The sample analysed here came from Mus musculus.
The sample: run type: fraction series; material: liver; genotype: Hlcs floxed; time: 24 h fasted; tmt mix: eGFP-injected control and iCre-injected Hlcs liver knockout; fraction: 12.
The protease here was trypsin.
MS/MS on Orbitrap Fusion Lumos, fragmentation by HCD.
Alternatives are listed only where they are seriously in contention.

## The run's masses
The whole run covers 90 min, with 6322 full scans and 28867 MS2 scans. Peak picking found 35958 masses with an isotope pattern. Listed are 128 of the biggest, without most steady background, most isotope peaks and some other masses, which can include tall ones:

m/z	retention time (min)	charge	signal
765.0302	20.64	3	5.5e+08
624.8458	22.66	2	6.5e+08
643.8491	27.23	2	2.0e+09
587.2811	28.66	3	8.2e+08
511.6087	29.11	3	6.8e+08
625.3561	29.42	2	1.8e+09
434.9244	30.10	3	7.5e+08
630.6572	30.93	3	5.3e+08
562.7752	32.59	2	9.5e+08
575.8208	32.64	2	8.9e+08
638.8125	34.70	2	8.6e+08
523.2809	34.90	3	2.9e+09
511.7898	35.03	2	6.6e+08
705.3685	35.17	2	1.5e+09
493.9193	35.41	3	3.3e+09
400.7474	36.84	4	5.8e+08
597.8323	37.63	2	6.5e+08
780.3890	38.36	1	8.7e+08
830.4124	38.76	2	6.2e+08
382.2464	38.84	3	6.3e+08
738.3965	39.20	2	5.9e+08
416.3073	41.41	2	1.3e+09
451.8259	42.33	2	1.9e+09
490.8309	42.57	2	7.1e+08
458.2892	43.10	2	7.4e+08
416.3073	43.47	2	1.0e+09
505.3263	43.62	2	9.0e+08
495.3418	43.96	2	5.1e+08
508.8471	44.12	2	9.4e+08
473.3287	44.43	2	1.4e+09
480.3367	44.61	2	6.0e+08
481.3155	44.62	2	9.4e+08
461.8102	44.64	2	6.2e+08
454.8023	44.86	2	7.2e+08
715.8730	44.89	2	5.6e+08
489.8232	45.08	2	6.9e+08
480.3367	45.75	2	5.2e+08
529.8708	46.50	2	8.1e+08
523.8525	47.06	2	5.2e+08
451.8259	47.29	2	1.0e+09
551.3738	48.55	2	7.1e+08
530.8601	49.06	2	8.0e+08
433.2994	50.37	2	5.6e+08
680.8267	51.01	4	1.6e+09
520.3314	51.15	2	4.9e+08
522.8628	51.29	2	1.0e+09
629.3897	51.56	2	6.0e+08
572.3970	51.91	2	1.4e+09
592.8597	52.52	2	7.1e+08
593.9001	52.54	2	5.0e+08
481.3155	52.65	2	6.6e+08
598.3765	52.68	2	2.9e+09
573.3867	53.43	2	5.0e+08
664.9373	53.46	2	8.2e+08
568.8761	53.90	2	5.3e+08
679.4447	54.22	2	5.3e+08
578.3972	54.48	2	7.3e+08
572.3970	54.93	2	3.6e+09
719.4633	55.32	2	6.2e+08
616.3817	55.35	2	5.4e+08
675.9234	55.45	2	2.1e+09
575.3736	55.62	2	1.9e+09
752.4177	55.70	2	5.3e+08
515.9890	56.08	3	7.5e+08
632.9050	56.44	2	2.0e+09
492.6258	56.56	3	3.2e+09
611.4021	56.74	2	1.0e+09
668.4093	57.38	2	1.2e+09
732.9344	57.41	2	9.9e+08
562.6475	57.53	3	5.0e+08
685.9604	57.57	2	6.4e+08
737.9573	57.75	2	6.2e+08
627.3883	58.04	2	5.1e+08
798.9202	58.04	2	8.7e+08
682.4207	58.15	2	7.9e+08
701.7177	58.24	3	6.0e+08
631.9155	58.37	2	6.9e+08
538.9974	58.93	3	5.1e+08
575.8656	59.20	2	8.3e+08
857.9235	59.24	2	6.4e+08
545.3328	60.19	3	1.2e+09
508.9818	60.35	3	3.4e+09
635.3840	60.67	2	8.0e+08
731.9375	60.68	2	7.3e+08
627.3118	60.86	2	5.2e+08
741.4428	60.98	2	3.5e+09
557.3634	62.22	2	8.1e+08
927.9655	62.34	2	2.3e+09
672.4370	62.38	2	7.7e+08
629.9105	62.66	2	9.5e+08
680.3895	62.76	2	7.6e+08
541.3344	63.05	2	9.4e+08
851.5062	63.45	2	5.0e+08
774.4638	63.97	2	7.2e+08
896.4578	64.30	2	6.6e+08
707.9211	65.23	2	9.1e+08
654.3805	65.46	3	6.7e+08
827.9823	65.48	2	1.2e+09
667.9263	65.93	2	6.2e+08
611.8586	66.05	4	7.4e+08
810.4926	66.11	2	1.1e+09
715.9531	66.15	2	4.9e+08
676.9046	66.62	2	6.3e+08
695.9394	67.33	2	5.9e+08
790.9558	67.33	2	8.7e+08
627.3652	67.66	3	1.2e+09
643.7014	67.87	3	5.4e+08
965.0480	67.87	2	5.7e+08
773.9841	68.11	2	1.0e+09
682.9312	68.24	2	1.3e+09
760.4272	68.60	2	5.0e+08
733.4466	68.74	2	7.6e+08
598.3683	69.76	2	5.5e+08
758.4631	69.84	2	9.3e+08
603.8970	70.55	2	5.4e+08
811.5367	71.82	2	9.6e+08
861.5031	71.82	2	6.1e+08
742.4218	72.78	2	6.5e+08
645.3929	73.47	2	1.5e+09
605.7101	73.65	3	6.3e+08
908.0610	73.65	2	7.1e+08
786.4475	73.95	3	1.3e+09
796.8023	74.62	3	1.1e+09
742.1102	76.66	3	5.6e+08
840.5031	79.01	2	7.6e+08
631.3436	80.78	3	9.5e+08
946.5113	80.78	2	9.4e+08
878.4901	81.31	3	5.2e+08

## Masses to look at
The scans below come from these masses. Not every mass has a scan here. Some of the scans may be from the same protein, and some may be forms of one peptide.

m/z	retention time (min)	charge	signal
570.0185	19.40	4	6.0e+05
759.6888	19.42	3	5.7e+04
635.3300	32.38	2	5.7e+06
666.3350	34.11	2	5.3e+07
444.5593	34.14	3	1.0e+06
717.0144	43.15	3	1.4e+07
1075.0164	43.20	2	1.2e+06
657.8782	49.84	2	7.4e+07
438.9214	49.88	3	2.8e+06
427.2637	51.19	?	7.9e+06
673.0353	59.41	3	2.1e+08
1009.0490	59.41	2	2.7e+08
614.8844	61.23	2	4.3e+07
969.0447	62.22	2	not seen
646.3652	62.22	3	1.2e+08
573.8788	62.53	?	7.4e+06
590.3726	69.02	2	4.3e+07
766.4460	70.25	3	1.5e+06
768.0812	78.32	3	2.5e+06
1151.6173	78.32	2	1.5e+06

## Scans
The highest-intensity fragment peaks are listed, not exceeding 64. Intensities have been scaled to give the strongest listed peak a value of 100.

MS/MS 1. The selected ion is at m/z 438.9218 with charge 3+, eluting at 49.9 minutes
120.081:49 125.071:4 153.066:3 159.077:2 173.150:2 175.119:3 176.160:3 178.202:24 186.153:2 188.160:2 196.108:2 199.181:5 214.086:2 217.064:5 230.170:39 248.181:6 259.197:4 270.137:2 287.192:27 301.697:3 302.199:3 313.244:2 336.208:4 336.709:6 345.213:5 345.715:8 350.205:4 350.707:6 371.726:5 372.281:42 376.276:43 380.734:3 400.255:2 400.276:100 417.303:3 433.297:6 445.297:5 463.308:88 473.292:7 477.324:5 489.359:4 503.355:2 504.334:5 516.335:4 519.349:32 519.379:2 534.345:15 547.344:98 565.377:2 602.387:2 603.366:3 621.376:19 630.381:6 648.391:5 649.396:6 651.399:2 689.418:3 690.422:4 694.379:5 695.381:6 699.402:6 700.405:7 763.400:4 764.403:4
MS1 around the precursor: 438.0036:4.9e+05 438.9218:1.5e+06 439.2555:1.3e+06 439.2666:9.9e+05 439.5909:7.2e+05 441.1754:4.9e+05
First choice: (+229.16)-GLFM(+15.99)SASK(+229.16)
Estimated confidence: high, 99%
Protein: SEC14-like protein 4 (Sec14l4, Q8R0F9)
Marked peaks:
F immonium 120.081
internal SA 159.077
intact tag 230.170
a1 259.197
b1 287.192
a2 372.281
y1 376.276
b2 400.276
y2-H2O 445.297
y2 463.308
y3-H2O 516.335
a3 519.349
y3 534.345
b3 547.344
y4-H2O 603.366
y4 621.376
b4-CH4SO 630.381
b4 694.379
b5-H2O 763.400

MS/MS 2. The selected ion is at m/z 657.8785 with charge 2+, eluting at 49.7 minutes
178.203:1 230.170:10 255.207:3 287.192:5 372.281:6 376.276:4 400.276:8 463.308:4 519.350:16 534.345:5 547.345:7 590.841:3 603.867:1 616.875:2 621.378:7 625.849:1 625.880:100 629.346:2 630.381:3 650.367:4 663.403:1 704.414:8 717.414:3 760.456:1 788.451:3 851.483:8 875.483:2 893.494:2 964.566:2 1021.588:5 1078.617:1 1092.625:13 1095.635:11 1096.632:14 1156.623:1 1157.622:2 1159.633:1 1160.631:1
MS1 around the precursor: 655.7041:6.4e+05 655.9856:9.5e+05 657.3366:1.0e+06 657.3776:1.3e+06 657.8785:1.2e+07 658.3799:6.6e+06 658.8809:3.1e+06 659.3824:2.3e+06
The same neutral mass as scan 1, at another charge and at about the same time. Recurring here: that scan's b1, b2, b3, y1, y2, y3 and y4.
First choice: (+229.16)-GLFM(+15.99)SASK(+229.16)
Estimated confidence: high, 99%
Protein: SEC14-like protein 4 (Sec14l4, Q8R0F9)
Marked peaks:
intact tag 230.170
b1 287.192
a2 372.281
y1 376.276
b2 400.276
y2 463.308
a3 519.350
y3 534.345
b3 547.345
y4 621.378
precursor-CH4SO++ 625.880
b4-CH4SO 630.381
y5-CH4SO 704.414
b5-CH4SO 717.414
b6-CH4SO 788.451
y6-CH4SO 851.483
b7-CH4SO 875.483
y7-CH4SO 964.566

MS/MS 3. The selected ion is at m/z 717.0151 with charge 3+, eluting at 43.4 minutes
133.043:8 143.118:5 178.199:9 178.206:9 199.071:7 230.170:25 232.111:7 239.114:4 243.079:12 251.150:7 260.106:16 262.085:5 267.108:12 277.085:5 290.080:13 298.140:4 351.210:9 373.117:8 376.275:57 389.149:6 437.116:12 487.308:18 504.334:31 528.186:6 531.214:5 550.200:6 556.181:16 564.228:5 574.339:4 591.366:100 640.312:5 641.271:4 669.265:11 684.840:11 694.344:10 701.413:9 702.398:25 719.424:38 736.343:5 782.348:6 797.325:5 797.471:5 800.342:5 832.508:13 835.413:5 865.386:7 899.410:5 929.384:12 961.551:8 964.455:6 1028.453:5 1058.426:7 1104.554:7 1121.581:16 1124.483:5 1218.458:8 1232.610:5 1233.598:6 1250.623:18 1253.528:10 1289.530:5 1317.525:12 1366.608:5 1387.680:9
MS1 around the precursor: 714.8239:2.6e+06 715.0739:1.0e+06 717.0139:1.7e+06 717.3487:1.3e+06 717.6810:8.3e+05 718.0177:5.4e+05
First choice: VC(+57.02)EM(+15.99)LLHEC(+57.02)ELQSQK(+229.16)
Estimated confidence: high, 99%
Protein: SEC14-like protein 4 (Sec14l4, Q8R0F9)
Marked peaks:
C(cam) immonium 133.043
intact tag 230.170
a2 232.111
internal HE-CO 239.114
internal LH 251.150
b2 260.106
internal C(+57.02)E-CO 262.085
internal HE 267.108
internal EM(+15.99) 277.085
internal C(+57.02)E 290.080
y4-H2O++ 351.210
y1 376.275
b3 389.149
internal C(+57.02)EM(+15.99) 437.116
y2-NH3 487.308
y2 504.334
internal C(+57.02)EM(+15.99)L 550.200
internal HEC(+57.02)E 556.181
y3-NH3 574.339
y3 591.366
y9++ 694.344
y4-H2O 701.413
y4-NH3 702.398
y4 719.424
y5 832.508
b7-CH4SO 835.413
b7 899.410
y6 961.551
b8-CH4SO 964.455
b8 1028.453
y7-NH3 1104.554
y7 1121.581
b9-CH4SO 1124.483
y8-H2O 1232.610
y8-NH3 1233.598
y8 1250.623
b10-CH4SO 1253.528
a10 1289.530
b10 1317.525
b11-CH4SO 1366.608
y9 1387.680

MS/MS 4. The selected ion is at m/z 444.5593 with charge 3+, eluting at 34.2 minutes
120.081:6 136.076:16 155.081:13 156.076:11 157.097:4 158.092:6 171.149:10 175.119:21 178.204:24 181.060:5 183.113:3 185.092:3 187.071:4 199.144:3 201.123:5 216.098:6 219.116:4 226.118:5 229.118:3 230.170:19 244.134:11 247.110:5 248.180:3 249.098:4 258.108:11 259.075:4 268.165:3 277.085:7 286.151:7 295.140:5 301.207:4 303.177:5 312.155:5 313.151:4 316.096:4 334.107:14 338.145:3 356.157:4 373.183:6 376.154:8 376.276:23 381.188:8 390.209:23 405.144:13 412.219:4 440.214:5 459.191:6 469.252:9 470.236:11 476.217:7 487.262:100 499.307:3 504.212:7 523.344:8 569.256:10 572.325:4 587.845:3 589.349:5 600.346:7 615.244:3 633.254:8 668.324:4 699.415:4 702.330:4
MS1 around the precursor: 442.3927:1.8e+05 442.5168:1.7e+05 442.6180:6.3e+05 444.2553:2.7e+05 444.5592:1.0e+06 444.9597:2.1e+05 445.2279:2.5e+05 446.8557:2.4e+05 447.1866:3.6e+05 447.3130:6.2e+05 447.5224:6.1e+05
First choice: AGEM(+15.99)VEVLPSQR
Estimated confidence: high, 99%
Protein: SEC14-like protein 4 (Sec14l4, Q8R0F9)
Marked peaks:
internal PS-CO 157.097
y1-NH3 158.092
y1 175.119
internal PS 185.092
internal GE 187.071
internal VE-CO 201.123
internal SQ 216.098
internal M(+15.99)V-CO 219.116
internal VE 229.118
y4++ 244.134
internal M(+15.99)V 247.110
b3 258.108
internal EM(+15.99)-H2O 259.075
internal EM(+15.99) 277.085
y2-NH3 286.151
internal PSQ-H2O 295.140
y2 303.177
internal PSQ 313.151
internal GEM(+15.99)-H2O 316.096
internal GEM(+15.99) 334.107
y3-NH3 373.183
internal EM(+15.99)V 376.154
y3 390.209
b4 405.144
b5-CH4SO 440.214
y4-H2O 469.252
y4-NH3 470.236
a5 476.217
y4 487.262
b5 504.212
b6-CH4SO 569.256
y5 600.346
b6-H2O 615.244
b6 633.254
b7-CH4SO 668.324
y6 699.415

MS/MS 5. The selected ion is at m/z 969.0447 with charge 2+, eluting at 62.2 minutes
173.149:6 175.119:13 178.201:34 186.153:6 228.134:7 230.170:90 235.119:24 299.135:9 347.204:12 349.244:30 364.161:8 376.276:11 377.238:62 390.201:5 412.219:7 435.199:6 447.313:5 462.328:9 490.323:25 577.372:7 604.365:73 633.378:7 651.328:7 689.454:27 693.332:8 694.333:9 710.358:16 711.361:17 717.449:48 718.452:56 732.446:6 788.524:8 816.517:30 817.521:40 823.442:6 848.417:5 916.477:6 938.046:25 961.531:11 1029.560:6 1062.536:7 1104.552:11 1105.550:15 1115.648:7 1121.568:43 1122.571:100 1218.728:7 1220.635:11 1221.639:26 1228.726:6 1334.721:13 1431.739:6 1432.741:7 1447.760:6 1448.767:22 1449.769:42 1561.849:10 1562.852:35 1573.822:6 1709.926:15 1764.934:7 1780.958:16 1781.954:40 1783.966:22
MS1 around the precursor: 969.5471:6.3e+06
First choice: (+229.16)-FINLVPSNLPHEATR
Estimated confidence: high, 99%
Protein: Cytochrome P450 2E1 (Cyp2e1, Q05421)
Marked peaks:
y1 175.119
intact tag 230.170
internal PSN 299.135
y3 347.204
a1 349.244
internal PHE 364.161
b1 377.238
internal PSNL 412.219
internal PHEA 435.199
a2 462.328
b2 490.323
b3 604.365
a4 689.454
y6-NH3 693.332
y6 710.358
b4 717.449
a5 788.524
b5 816.517
y7 823.442
y10-NH3 1104.552
y10 1121.568
y11 1220.635
y13 1447.760

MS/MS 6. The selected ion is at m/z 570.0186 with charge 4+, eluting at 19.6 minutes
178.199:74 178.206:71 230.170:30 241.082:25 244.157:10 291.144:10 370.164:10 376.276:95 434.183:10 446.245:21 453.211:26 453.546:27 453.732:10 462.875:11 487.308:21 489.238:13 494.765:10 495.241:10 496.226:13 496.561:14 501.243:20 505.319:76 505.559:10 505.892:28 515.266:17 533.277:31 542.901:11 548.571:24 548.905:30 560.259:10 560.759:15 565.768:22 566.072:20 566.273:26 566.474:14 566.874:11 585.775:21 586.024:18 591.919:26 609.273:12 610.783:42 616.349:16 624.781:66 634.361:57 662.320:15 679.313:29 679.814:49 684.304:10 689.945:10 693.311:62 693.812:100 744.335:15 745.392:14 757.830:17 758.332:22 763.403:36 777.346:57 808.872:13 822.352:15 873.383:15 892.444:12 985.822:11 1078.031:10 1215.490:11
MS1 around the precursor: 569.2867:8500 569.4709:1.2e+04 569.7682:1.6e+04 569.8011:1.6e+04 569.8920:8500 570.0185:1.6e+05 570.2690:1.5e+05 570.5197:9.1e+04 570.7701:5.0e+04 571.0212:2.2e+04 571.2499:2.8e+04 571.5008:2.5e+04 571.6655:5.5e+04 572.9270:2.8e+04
First choice: (+229.16)-SESEDGEREHEEEEK(+229.16)
Estimated confidence: high, 99%
Protein: Receptor-type tyrosine-protein phosphatase gamma (Ptprg, Q05909)
Marked peaks:
intact tag 230.170
y2-H2O++ 244.157
y1 376.276
b2 446.245
y2-H2O 487.308
y2 505.319
b11+++ 505.559
b3 533.277
b12+++ 548.571
b12+++ isotope 548.905
b8++ 560.259
y3-H2O 616.349
b9++ 624.781
y3 634.361
b4 662.320
b10-H2O++ 684.304
b10++ 693.311
b10++ isotope 693.812
y4-H2O 745.392
b11++ 757.830
b11++ isotope 758.332
y4 763.403
b5 777.346
b12++ 822.352
y5 892.444

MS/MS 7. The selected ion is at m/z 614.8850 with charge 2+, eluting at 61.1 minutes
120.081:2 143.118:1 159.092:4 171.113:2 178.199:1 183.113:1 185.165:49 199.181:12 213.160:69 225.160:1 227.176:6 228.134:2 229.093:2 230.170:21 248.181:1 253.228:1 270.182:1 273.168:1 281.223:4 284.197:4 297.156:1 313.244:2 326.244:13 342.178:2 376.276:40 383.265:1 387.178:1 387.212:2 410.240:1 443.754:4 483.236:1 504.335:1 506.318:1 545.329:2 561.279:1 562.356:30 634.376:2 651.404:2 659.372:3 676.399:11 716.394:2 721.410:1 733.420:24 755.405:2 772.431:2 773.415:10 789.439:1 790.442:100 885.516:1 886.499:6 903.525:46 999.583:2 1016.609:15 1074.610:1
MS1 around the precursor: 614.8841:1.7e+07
First choice: IVILGGNWK(+229.16)
Estimated confidence: high, 99%
Protein: SEC14-like protein 4 (Sec14l4, Q8R0F9)
Marked peaks:
internal LG-CO 143.118
W immonium 159.092
internal LG 171.113
a2 185.165
internal IL-CO 199.181
b2 213.160
internal IL 227.176
internal LGG 228.134
internal GGN 229.093
intact tag 230.170
internal ILG 284.197
b3 326.244
internal LGGN 342.178
y1 376.276
internal VILG 383.265
y5-NH3++ 387.212
y6-NH3++ 443.754
y2-NH3 545.329
y2 562.356
y3-NH3 659.372
y3 676.399
y4-NH3 716.394
y4 733.420
y5-NH3 773.415
y5 790.442
y6-NH3 886.499
y6 903.525
y7-NH3 999.583
y7 1016.609

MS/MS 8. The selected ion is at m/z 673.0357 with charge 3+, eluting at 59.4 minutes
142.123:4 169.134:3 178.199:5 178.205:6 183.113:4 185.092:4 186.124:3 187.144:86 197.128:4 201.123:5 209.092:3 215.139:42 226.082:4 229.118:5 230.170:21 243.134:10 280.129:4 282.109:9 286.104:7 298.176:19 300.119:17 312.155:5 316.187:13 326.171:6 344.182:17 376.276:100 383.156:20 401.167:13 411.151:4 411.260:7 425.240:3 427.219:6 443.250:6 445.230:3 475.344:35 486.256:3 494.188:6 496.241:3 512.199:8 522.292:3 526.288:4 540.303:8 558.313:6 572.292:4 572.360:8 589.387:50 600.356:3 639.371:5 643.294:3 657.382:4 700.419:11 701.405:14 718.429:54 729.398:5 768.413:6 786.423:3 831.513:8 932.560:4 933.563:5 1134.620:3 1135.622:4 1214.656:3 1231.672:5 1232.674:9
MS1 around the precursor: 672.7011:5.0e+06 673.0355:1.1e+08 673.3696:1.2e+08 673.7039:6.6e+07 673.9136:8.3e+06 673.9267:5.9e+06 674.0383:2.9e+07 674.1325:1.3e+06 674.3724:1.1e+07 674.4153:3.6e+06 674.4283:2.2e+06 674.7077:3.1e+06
First choice: TITLEVEPSDTIENVK(+229.16)
Estimated confidence: high, 99%
Protein: Ubiquitin-ribosomal protein eS31 fusion protein (Rps27a, P62983) (or a close relative)
Marked peaks:
internal PS 185.092
a2 187.144
b2-H2O 197.128
internal EV-CO 201.123
b2 215.139
internal EV 229.118
intact tag 230.170
internal LE 243.134
internal PSD-H2O 282.109
b3-H2O 298.176
internal PSD 300.119
b3 316.187
internal VEP 326.171
internal TLE 344.182
y1 376.276
internal PSDT 401.167
b4-H2O 411.260
internal TLEV 443.250
y2 475.344
b5-H2O 540.303
b5 558.313
y3-NH3 572.360
y3 589.387
b6-H2O 639.371
internal PSDTIE 643.294
b6 657.382
y4-H2O 700.419
y4-NH3 701.405
y4 718.429
b7-H2O 768.413
b7 786.423
y5 831.513
y6 932.560
y6 isotope 933.563
y8 1134.620
y8 isotope 1135.622
y9-NH3 1214.656
y9 1231.672

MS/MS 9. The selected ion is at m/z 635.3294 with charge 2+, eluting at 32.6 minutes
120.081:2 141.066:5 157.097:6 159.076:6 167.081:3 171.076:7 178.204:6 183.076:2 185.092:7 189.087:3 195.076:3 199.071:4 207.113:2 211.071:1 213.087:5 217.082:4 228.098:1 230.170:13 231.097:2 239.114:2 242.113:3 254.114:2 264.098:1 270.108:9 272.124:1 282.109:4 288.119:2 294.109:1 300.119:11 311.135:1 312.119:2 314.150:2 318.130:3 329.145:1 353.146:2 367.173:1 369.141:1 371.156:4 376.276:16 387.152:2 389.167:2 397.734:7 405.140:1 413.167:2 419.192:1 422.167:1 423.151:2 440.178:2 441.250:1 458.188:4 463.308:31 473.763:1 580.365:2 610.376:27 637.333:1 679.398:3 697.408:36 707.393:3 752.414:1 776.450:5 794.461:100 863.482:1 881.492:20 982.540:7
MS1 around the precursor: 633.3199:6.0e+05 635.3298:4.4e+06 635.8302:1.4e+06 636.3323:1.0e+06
First choice: ASETSPSFSK(+229.16)
Estimated confidence: high, 99%
Protein: Ataxin-2 (Atxn2, O70305)
Marked peaks:
F immonium 120.081
b2-H2O 141.066
internal SP-CO 157.097
b2 159.076
internal SP-H2O 167.081
internal TS-H2O 171.076
internal SP 185.092
internal TS 189.087
internal SE-H2O 199.071
internal ET-H2O 213.087
internal SE 217.082
intact tag 230.170
internal ET 231.097
internal SPS-H2O 254.114
b3-H2O 270.108
internal SPS 272.124
b3 288.119
internal SET-H2O 300.119
internal SET 318.130
b4-H2O 371.156
y1 376.276
b4 389.167
y5++ 397.734
internal SPSF 419.192
y6++ 441.250
b5-H2O 458.188
y2 463.308
y3 610.376
y4-H2O 679.398
y4 697.408
y5-H2O 776.450
y5 794.461
y6-H2O 863.482
y6 881.492
y7 982.540

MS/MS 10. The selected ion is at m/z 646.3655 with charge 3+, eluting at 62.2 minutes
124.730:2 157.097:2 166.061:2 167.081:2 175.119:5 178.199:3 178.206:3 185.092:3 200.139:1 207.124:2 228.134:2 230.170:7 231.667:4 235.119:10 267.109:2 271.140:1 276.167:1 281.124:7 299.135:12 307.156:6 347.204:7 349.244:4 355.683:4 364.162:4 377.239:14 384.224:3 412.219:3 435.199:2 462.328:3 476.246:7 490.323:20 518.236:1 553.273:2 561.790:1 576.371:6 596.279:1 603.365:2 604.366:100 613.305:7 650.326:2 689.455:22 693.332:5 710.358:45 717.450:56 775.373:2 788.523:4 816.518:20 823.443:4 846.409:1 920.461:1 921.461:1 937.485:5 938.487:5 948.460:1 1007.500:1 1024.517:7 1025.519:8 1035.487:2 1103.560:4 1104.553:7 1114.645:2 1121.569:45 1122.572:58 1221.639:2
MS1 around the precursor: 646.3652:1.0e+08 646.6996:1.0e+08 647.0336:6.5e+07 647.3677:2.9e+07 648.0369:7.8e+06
Same neutral mass as scan 5, at another charge and at about the same time. The peaks in common include scan 5's b3, b4, b5, y1, y3, y6, y7 and y10.
First choice: (+229.16)-FINLVPSNLPHEATR
Estimated confidence: high, 99%
Protein: Cytochrome P450 2E1 (Cyp2e1, Q05421)
Marked peaks:
internal PS-CO 157.097
internal PS-H2O 167.081
y1 175.119
internal PS 185.092
internal IN-CO 200.139
internal PH-CO 207.124
internal IN 228.134
intact tag 230.170
internal PH 235.119
internal HE 267.109
y2 276.167
internal PSN-H2O 281.124
internal PSN 299.135
y5++ 307.156
y3 347.204
a1 349.244
y6++ 355.683
internal PHE 364.162
b1 377.239
internal PSNL 412.219
internal PHEA 435.199
a2 462.328
y4 476.246
b2 490.323
a3 576.371
y5-NH3 596.279
b3 604.366
y5 613.305
a4 689.455
y6-NH3 693.332
y6 710.358
b4 717.450
a5 788.523
b5 816.518
y7 823.443
y8-NH3 920.461
y8-NH3 isotope 921.461
y8 937.485
y8 isotope 938.487
y9 1024.517
y9 isotope 1025.519
y10-H2O 1103.560
y10-NH3 1104.553
b8 1114.645
y10 1121.569
y10 isotope 1122.572

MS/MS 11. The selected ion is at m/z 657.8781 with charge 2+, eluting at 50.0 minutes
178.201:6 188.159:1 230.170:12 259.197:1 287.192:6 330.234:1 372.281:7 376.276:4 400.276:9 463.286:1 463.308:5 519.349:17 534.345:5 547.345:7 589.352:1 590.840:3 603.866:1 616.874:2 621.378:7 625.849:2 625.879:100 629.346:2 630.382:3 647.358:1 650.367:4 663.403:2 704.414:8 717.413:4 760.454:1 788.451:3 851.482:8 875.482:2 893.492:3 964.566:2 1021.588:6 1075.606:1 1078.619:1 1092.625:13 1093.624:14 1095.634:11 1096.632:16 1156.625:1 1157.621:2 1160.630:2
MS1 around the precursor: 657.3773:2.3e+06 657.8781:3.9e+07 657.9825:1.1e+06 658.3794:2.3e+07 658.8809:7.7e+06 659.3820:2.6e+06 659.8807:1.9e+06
The same precursor as scan 2 and at about the same time. Recurring here: scan 2's b1, b2, b3, y1, y2, y3 and y4.
First choice: (+229.16)-GLFM(+15.99)SASK(+229.16)
Estimated confidence: high, 99%
Protein: SEC14-like protein 4 (Sec14l4, Q8R0F9)
Marked peaks:
intact tag 230.170
a1 259.197
b1 287.192
a2 372.281
y1 376.276
b2 400.276
y2 463.308
a3 519.349
y3 534.345
b3 547.345
y4 621.378
precursor-CH4SO++ 625.879
b4-CH4SO 630.382
y5-CH4SO 704.414
b5-CH4SO 717.413
b6-CH4SO 788.451
y6-CH4SO 851.482
b7-CH4SO 875.482
y7-CH4SO 964.566

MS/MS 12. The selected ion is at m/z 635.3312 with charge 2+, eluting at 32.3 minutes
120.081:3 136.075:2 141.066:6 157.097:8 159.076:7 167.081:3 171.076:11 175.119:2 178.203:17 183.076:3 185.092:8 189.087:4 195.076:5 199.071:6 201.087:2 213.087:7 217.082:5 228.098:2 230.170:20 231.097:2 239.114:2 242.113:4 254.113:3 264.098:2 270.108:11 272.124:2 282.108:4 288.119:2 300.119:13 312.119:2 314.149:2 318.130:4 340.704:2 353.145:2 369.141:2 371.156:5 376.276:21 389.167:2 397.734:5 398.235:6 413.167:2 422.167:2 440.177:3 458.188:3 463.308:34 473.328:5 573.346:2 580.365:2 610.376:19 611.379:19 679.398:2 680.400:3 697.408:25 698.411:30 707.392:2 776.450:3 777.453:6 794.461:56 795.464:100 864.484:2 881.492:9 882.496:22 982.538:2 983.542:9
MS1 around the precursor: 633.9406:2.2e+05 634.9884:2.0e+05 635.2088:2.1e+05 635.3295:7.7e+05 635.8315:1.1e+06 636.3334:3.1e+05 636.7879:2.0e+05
Same precursor as scan 9 and at about the same time. Shared peaks include scan 9's y1, y2, y3, y4, y5, y5++, y6 and y7.
First choice: ASETSPSFSK(+229.16)
Estimated confidence: high, 99%
Protein: Ataxin-2 (Atxn2, O70305)
Marked peaks:
F immonium 120.081
b2-H2O 141.066
b2 159.076
intact tag 230.170
internal SPS-H2O 254.113
b3-H2O 270.108
internal SPS 272.124
b3 288.119
internal SET-H2O 300.119
internal SET 318.130
b4-H2O 371.156
y1 376.276
b4 389.167
y5++ 397.734
b5-H2O 458.188
y2 463.308
y3 610.376
y4-H2O 679.398
y4 697.408
y5-H2O 776.450
y5 794.461
y6 881.492
y7 982.538

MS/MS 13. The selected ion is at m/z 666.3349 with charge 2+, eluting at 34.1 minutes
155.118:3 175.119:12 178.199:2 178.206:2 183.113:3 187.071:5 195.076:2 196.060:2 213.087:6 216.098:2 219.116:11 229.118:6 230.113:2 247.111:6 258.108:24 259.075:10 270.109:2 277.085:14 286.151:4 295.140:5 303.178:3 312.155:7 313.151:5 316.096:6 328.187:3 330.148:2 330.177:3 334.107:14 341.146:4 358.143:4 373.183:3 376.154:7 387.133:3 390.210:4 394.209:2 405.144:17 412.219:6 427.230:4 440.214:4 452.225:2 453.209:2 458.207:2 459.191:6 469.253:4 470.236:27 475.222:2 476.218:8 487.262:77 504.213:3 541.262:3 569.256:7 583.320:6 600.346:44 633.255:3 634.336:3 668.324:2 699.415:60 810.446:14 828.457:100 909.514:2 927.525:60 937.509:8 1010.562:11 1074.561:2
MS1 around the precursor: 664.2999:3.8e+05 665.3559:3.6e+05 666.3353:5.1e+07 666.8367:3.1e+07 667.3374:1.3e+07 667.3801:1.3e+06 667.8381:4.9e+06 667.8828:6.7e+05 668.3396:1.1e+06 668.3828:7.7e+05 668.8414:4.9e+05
Same neutral mass as scan 4, at another charge and at about the same time. The peaks in common include that scan's b5, b6, y1, y2, y3, y4, y5 and y6.
First choice: AGEM(+15.99)VEVLPSQR
Estimated confidence: high, 99%
Protein: SEC14-like protein 4 (Sec14l4, Q8R0F9)
Marked peaks:
y1 175.119
internal GE 187.071
internal SQ 216.098
internal M(+15.99)V-CO 219.116
internal VE 229.118
a3 230.113
internal M(+15.99)V 247.111
b3 258.108
internal EM(+15.99)-H2O 259.075
internal EM(+15.99) 277.085
y2-NH3 286.151
internal PSQ-H2O 295.140
y2 303.178
internal PSQ 313.151
internal GEM(+15.99)-H2O 316.096
internal VEV 328.187
internal GEM(+15.99) 334.107
b4-CH4SO 341.146
internal EM(+15.99)V-H2O 358.143
y3-NH3 373.183
internal EM(+15.99)V 376.154
b4-H2O 387.133
y3 390.210
b4 405.144
b5-CH4SO 440.214
y4-H2O 469.253
y4-NH3 470.236
internal M(+15.99)VEV 475.222
a5 476.218
y4 487.262
b5 504.213
b6-CH4SO 569.256
y5-NH3 583.320
y5 600.346
b6 633.255
precursor-CH4SO++ 634.336
b7-CH4SO 668.324
y6 699.415
y7-H2O 810.446
y7 828.457
y8-H2O 909.514
y8 927.525
y9-CH4SO 1010.562
y9 1074.561

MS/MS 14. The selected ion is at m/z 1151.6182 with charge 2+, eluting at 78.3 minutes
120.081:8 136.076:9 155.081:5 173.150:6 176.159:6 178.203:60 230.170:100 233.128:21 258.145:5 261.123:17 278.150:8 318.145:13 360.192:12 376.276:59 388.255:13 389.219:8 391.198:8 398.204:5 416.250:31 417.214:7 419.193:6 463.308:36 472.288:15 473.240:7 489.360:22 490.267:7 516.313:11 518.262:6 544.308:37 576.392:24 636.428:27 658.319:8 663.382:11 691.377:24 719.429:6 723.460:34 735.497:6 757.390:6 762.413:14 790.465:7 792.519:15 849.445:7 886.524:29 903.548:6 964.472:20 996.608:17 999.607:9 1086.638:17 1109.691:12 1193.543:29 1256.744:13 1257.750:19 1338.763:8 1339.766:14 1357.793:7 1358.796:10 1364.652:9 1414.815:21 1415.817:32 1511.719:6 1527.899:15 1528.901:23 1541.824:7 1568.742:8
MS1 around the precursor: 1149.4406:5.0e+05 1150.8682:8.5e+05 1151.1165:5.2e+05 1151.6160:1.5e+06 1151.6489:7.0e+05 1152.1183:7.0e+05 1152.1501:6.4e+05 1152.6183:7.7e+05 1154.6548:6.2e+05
First choice: (+229.16)-WQFASDGGDIGFGVFLK(+229.16)
Estimated confidence: high, 99%
Protein: SEC14-like protein 4 (Sec14l4, Q8R0F9)
Marked peaks:
F immonium 120.081
intact tag 230.170
y1 376.276
a1 388.255
b1 416.250
y2 489.360
a2 516.313
b2 544.308
y3 636.428
a3 663.382
b3 691.377
y4 735.497
b4 762.413
y5 792.519
b5 849.445
b6 964.472
y7 996.608
y8 1109.691
b9 1193.543
y11 1338.763

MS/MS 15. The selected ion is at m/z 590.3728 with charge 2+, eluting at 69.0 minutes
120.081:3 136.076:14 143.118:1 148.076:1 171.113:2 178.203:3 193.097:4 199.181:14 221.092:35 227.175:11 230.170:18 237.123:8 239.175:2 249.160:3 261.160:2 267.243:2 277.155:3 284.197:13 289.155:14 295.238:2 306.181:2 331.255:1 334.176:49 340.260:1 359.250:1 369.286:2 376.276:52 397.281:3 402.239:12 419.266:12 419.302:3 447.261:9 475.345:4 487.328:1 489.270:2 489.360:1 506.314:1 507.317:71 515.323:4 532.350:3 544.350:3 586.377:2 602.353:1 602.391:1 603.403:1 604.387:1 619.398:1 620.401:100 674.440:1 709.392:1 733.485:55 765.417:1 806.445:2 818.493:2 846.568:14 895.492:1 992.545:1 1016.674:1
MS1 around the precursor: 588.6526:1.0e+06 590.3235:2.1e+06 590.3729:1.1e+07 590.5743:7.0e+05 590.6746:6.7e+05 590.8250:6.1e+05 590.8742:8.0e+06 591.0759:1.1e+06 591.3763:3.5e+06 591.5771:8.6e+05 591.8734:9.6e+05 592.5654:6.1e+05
First choice: YGLLILMK(+229.16)
Estimated confidence: high, 99%
Protein: Cytochrome P450 2E1 (Cyp2e1, Q05421)
Marked peaks:
Y immonium 136.076
internal GL-CO 143.118
internal GL 171.113
a2 193.097
internal LL-CO 199.181
b2 221.092
internal LL 227.175
intact tag 230.170
internal GLL 284.197
a3 306.181
b3 334.176
internal LLI 340.260
y1-NH3 359.250
y1 376.276
internal GLLI 397.281
a4 419.266
b4 447.261
y2 507.317
y3-H2O 602.391
y3 620.401
y4 733.485
y5 846.568
y7 1016.674

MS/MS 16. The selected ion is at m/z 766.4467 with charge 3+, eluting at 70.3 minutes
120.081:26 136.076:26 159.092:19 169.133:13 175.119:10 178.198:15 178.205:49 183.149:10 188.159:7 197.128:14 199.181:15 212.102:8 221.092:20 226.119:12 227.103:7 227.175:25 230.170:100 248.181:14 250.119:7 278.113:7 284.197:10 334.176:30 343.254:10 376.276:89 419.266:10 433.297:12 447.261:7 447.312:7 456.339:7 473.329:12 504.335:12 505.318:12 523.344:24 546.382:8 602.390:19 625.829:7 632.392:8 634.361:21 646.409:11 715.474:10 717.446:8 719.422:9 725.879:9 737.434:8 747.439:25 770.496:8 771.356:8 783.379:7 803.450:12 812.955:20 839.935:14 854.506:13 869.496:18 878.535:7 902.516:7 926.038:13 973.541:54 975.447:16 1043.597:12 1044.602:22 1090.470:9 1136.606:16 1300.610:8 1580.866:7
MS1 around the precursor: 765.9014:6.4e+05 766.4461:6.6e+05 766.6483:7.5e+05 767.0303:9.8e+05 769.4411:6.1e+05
Against scan 15, this peptide measures about 1117.59 Da heavier. Shared peaks include that scan's b2, b3, b4 and y1.
First choice: YGLLILMK(+229.16)YPEIEEK(+229.16)
Estimated confidence: high, 99%
Protein: Cytochrome P450 2E1 (Cyp2e1, Q05421)
Marked peaks:
Y immonium 136.076
b2 221.092
intact tag 230.170
internal GLL 284.197
b3 334.176
y1 376.276
a4 419.266
b4 447.261
y2 505.318
internal LMK(+229.16) 602.390
y3 634.361
internal ILMK(+229.16) 715.474
y4 747.439
y9++ 812.955
y10++ 869.496
y11++ 926.038
y6 973.541
y7 1136.606

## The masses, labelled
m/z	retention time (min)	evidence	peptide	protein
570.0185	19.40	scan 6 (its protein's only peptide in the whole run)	(+229.16)-SESEDGEREHEEEEK(+229.16)	Ptprg (rests on one peptide)
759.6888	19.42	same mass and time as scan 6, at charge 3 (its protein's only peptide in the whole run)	(+229.16)-SESEDGEREHEEEEK(+229.16)	Ptprg (rests on one peptide)
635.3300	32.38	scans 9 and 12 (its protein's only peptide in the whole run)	ASETSPSFSK(+229.16)	Atxn2 (rests on one peptide)
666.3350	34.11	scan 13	AGEM(+15.99)VEVLPSQR	Sec14l4
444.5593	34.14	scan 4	AGEM(+15.99)VEVLPSQR	Sec14l4
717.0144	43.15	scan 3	VC(+57.02)EM(+15.99)LLHEC(+57.02)ELQSQK(+229.16)	Sec14l4
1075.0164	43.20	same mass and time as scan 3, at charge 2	VC(+57.02)EM(+15.99)LLHEC(+57.02)ELQSQK(+229.16)	Sec14l4
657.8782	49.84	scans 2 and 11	(+229.16)-GLFM(+15.99)SASK(+229.16)	Sec14l4
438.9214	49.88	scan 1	(+229.16)-GLFM(+15.99)SASK(+229.16)	Sec14l4
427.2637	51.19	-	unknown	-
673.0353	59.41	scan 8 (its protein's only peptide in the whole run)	TITLEVEPSDTIENVK(+229.16)	Rps27a (or a close relative) (rests on one peptide)
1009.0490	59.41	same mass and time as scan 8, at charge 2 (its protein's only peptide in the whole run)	TITLEVEPSDTIENVK(+229.16)	Rps27a (or a close relative) (rests on one peptide)
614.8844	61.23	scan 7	IVILGGNWK(+229.16)	Sec14l4
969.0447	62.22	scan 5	(+229.16)-FINLVPSNLPHEATR	Cyp2e1
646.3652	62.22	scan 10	(+229.16)-FINLVPSNLPHEATR	Cyp2e1
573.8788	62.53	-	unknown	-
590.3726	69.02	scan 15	YGLLILMK(+229.16)	Cyp2e1
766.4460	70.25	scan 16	YGLLILMK(+229.16)YPEIEEK(+229.16)	Cyp2e1
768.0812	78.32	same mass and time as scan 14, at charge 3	(+229.16)-WQFASDGGDIGFGVFLK(+229.16)	Sec14l4
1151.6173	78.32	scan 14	(+229.16)-WQFASDGGDIGFGVFLK(+229.16)	Sec14l4

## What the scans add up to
- Scans 1, 2, 3, 4, 7, 11, 13 and 14: 5 peptides of SEC14-like protein 4 (Sec14l4, Q8R0F9). These scans cover residues 110-117, 127-141, 217-225, 305-321 and 330-341 of its 403 residues.
- Scans 5, 10, 15 and 16: 3 peptides of Cytochrome P450 2E1 (Cyp2e1, Q05421). These scans cover residues 310-324 and 360-374 of its 493 residues.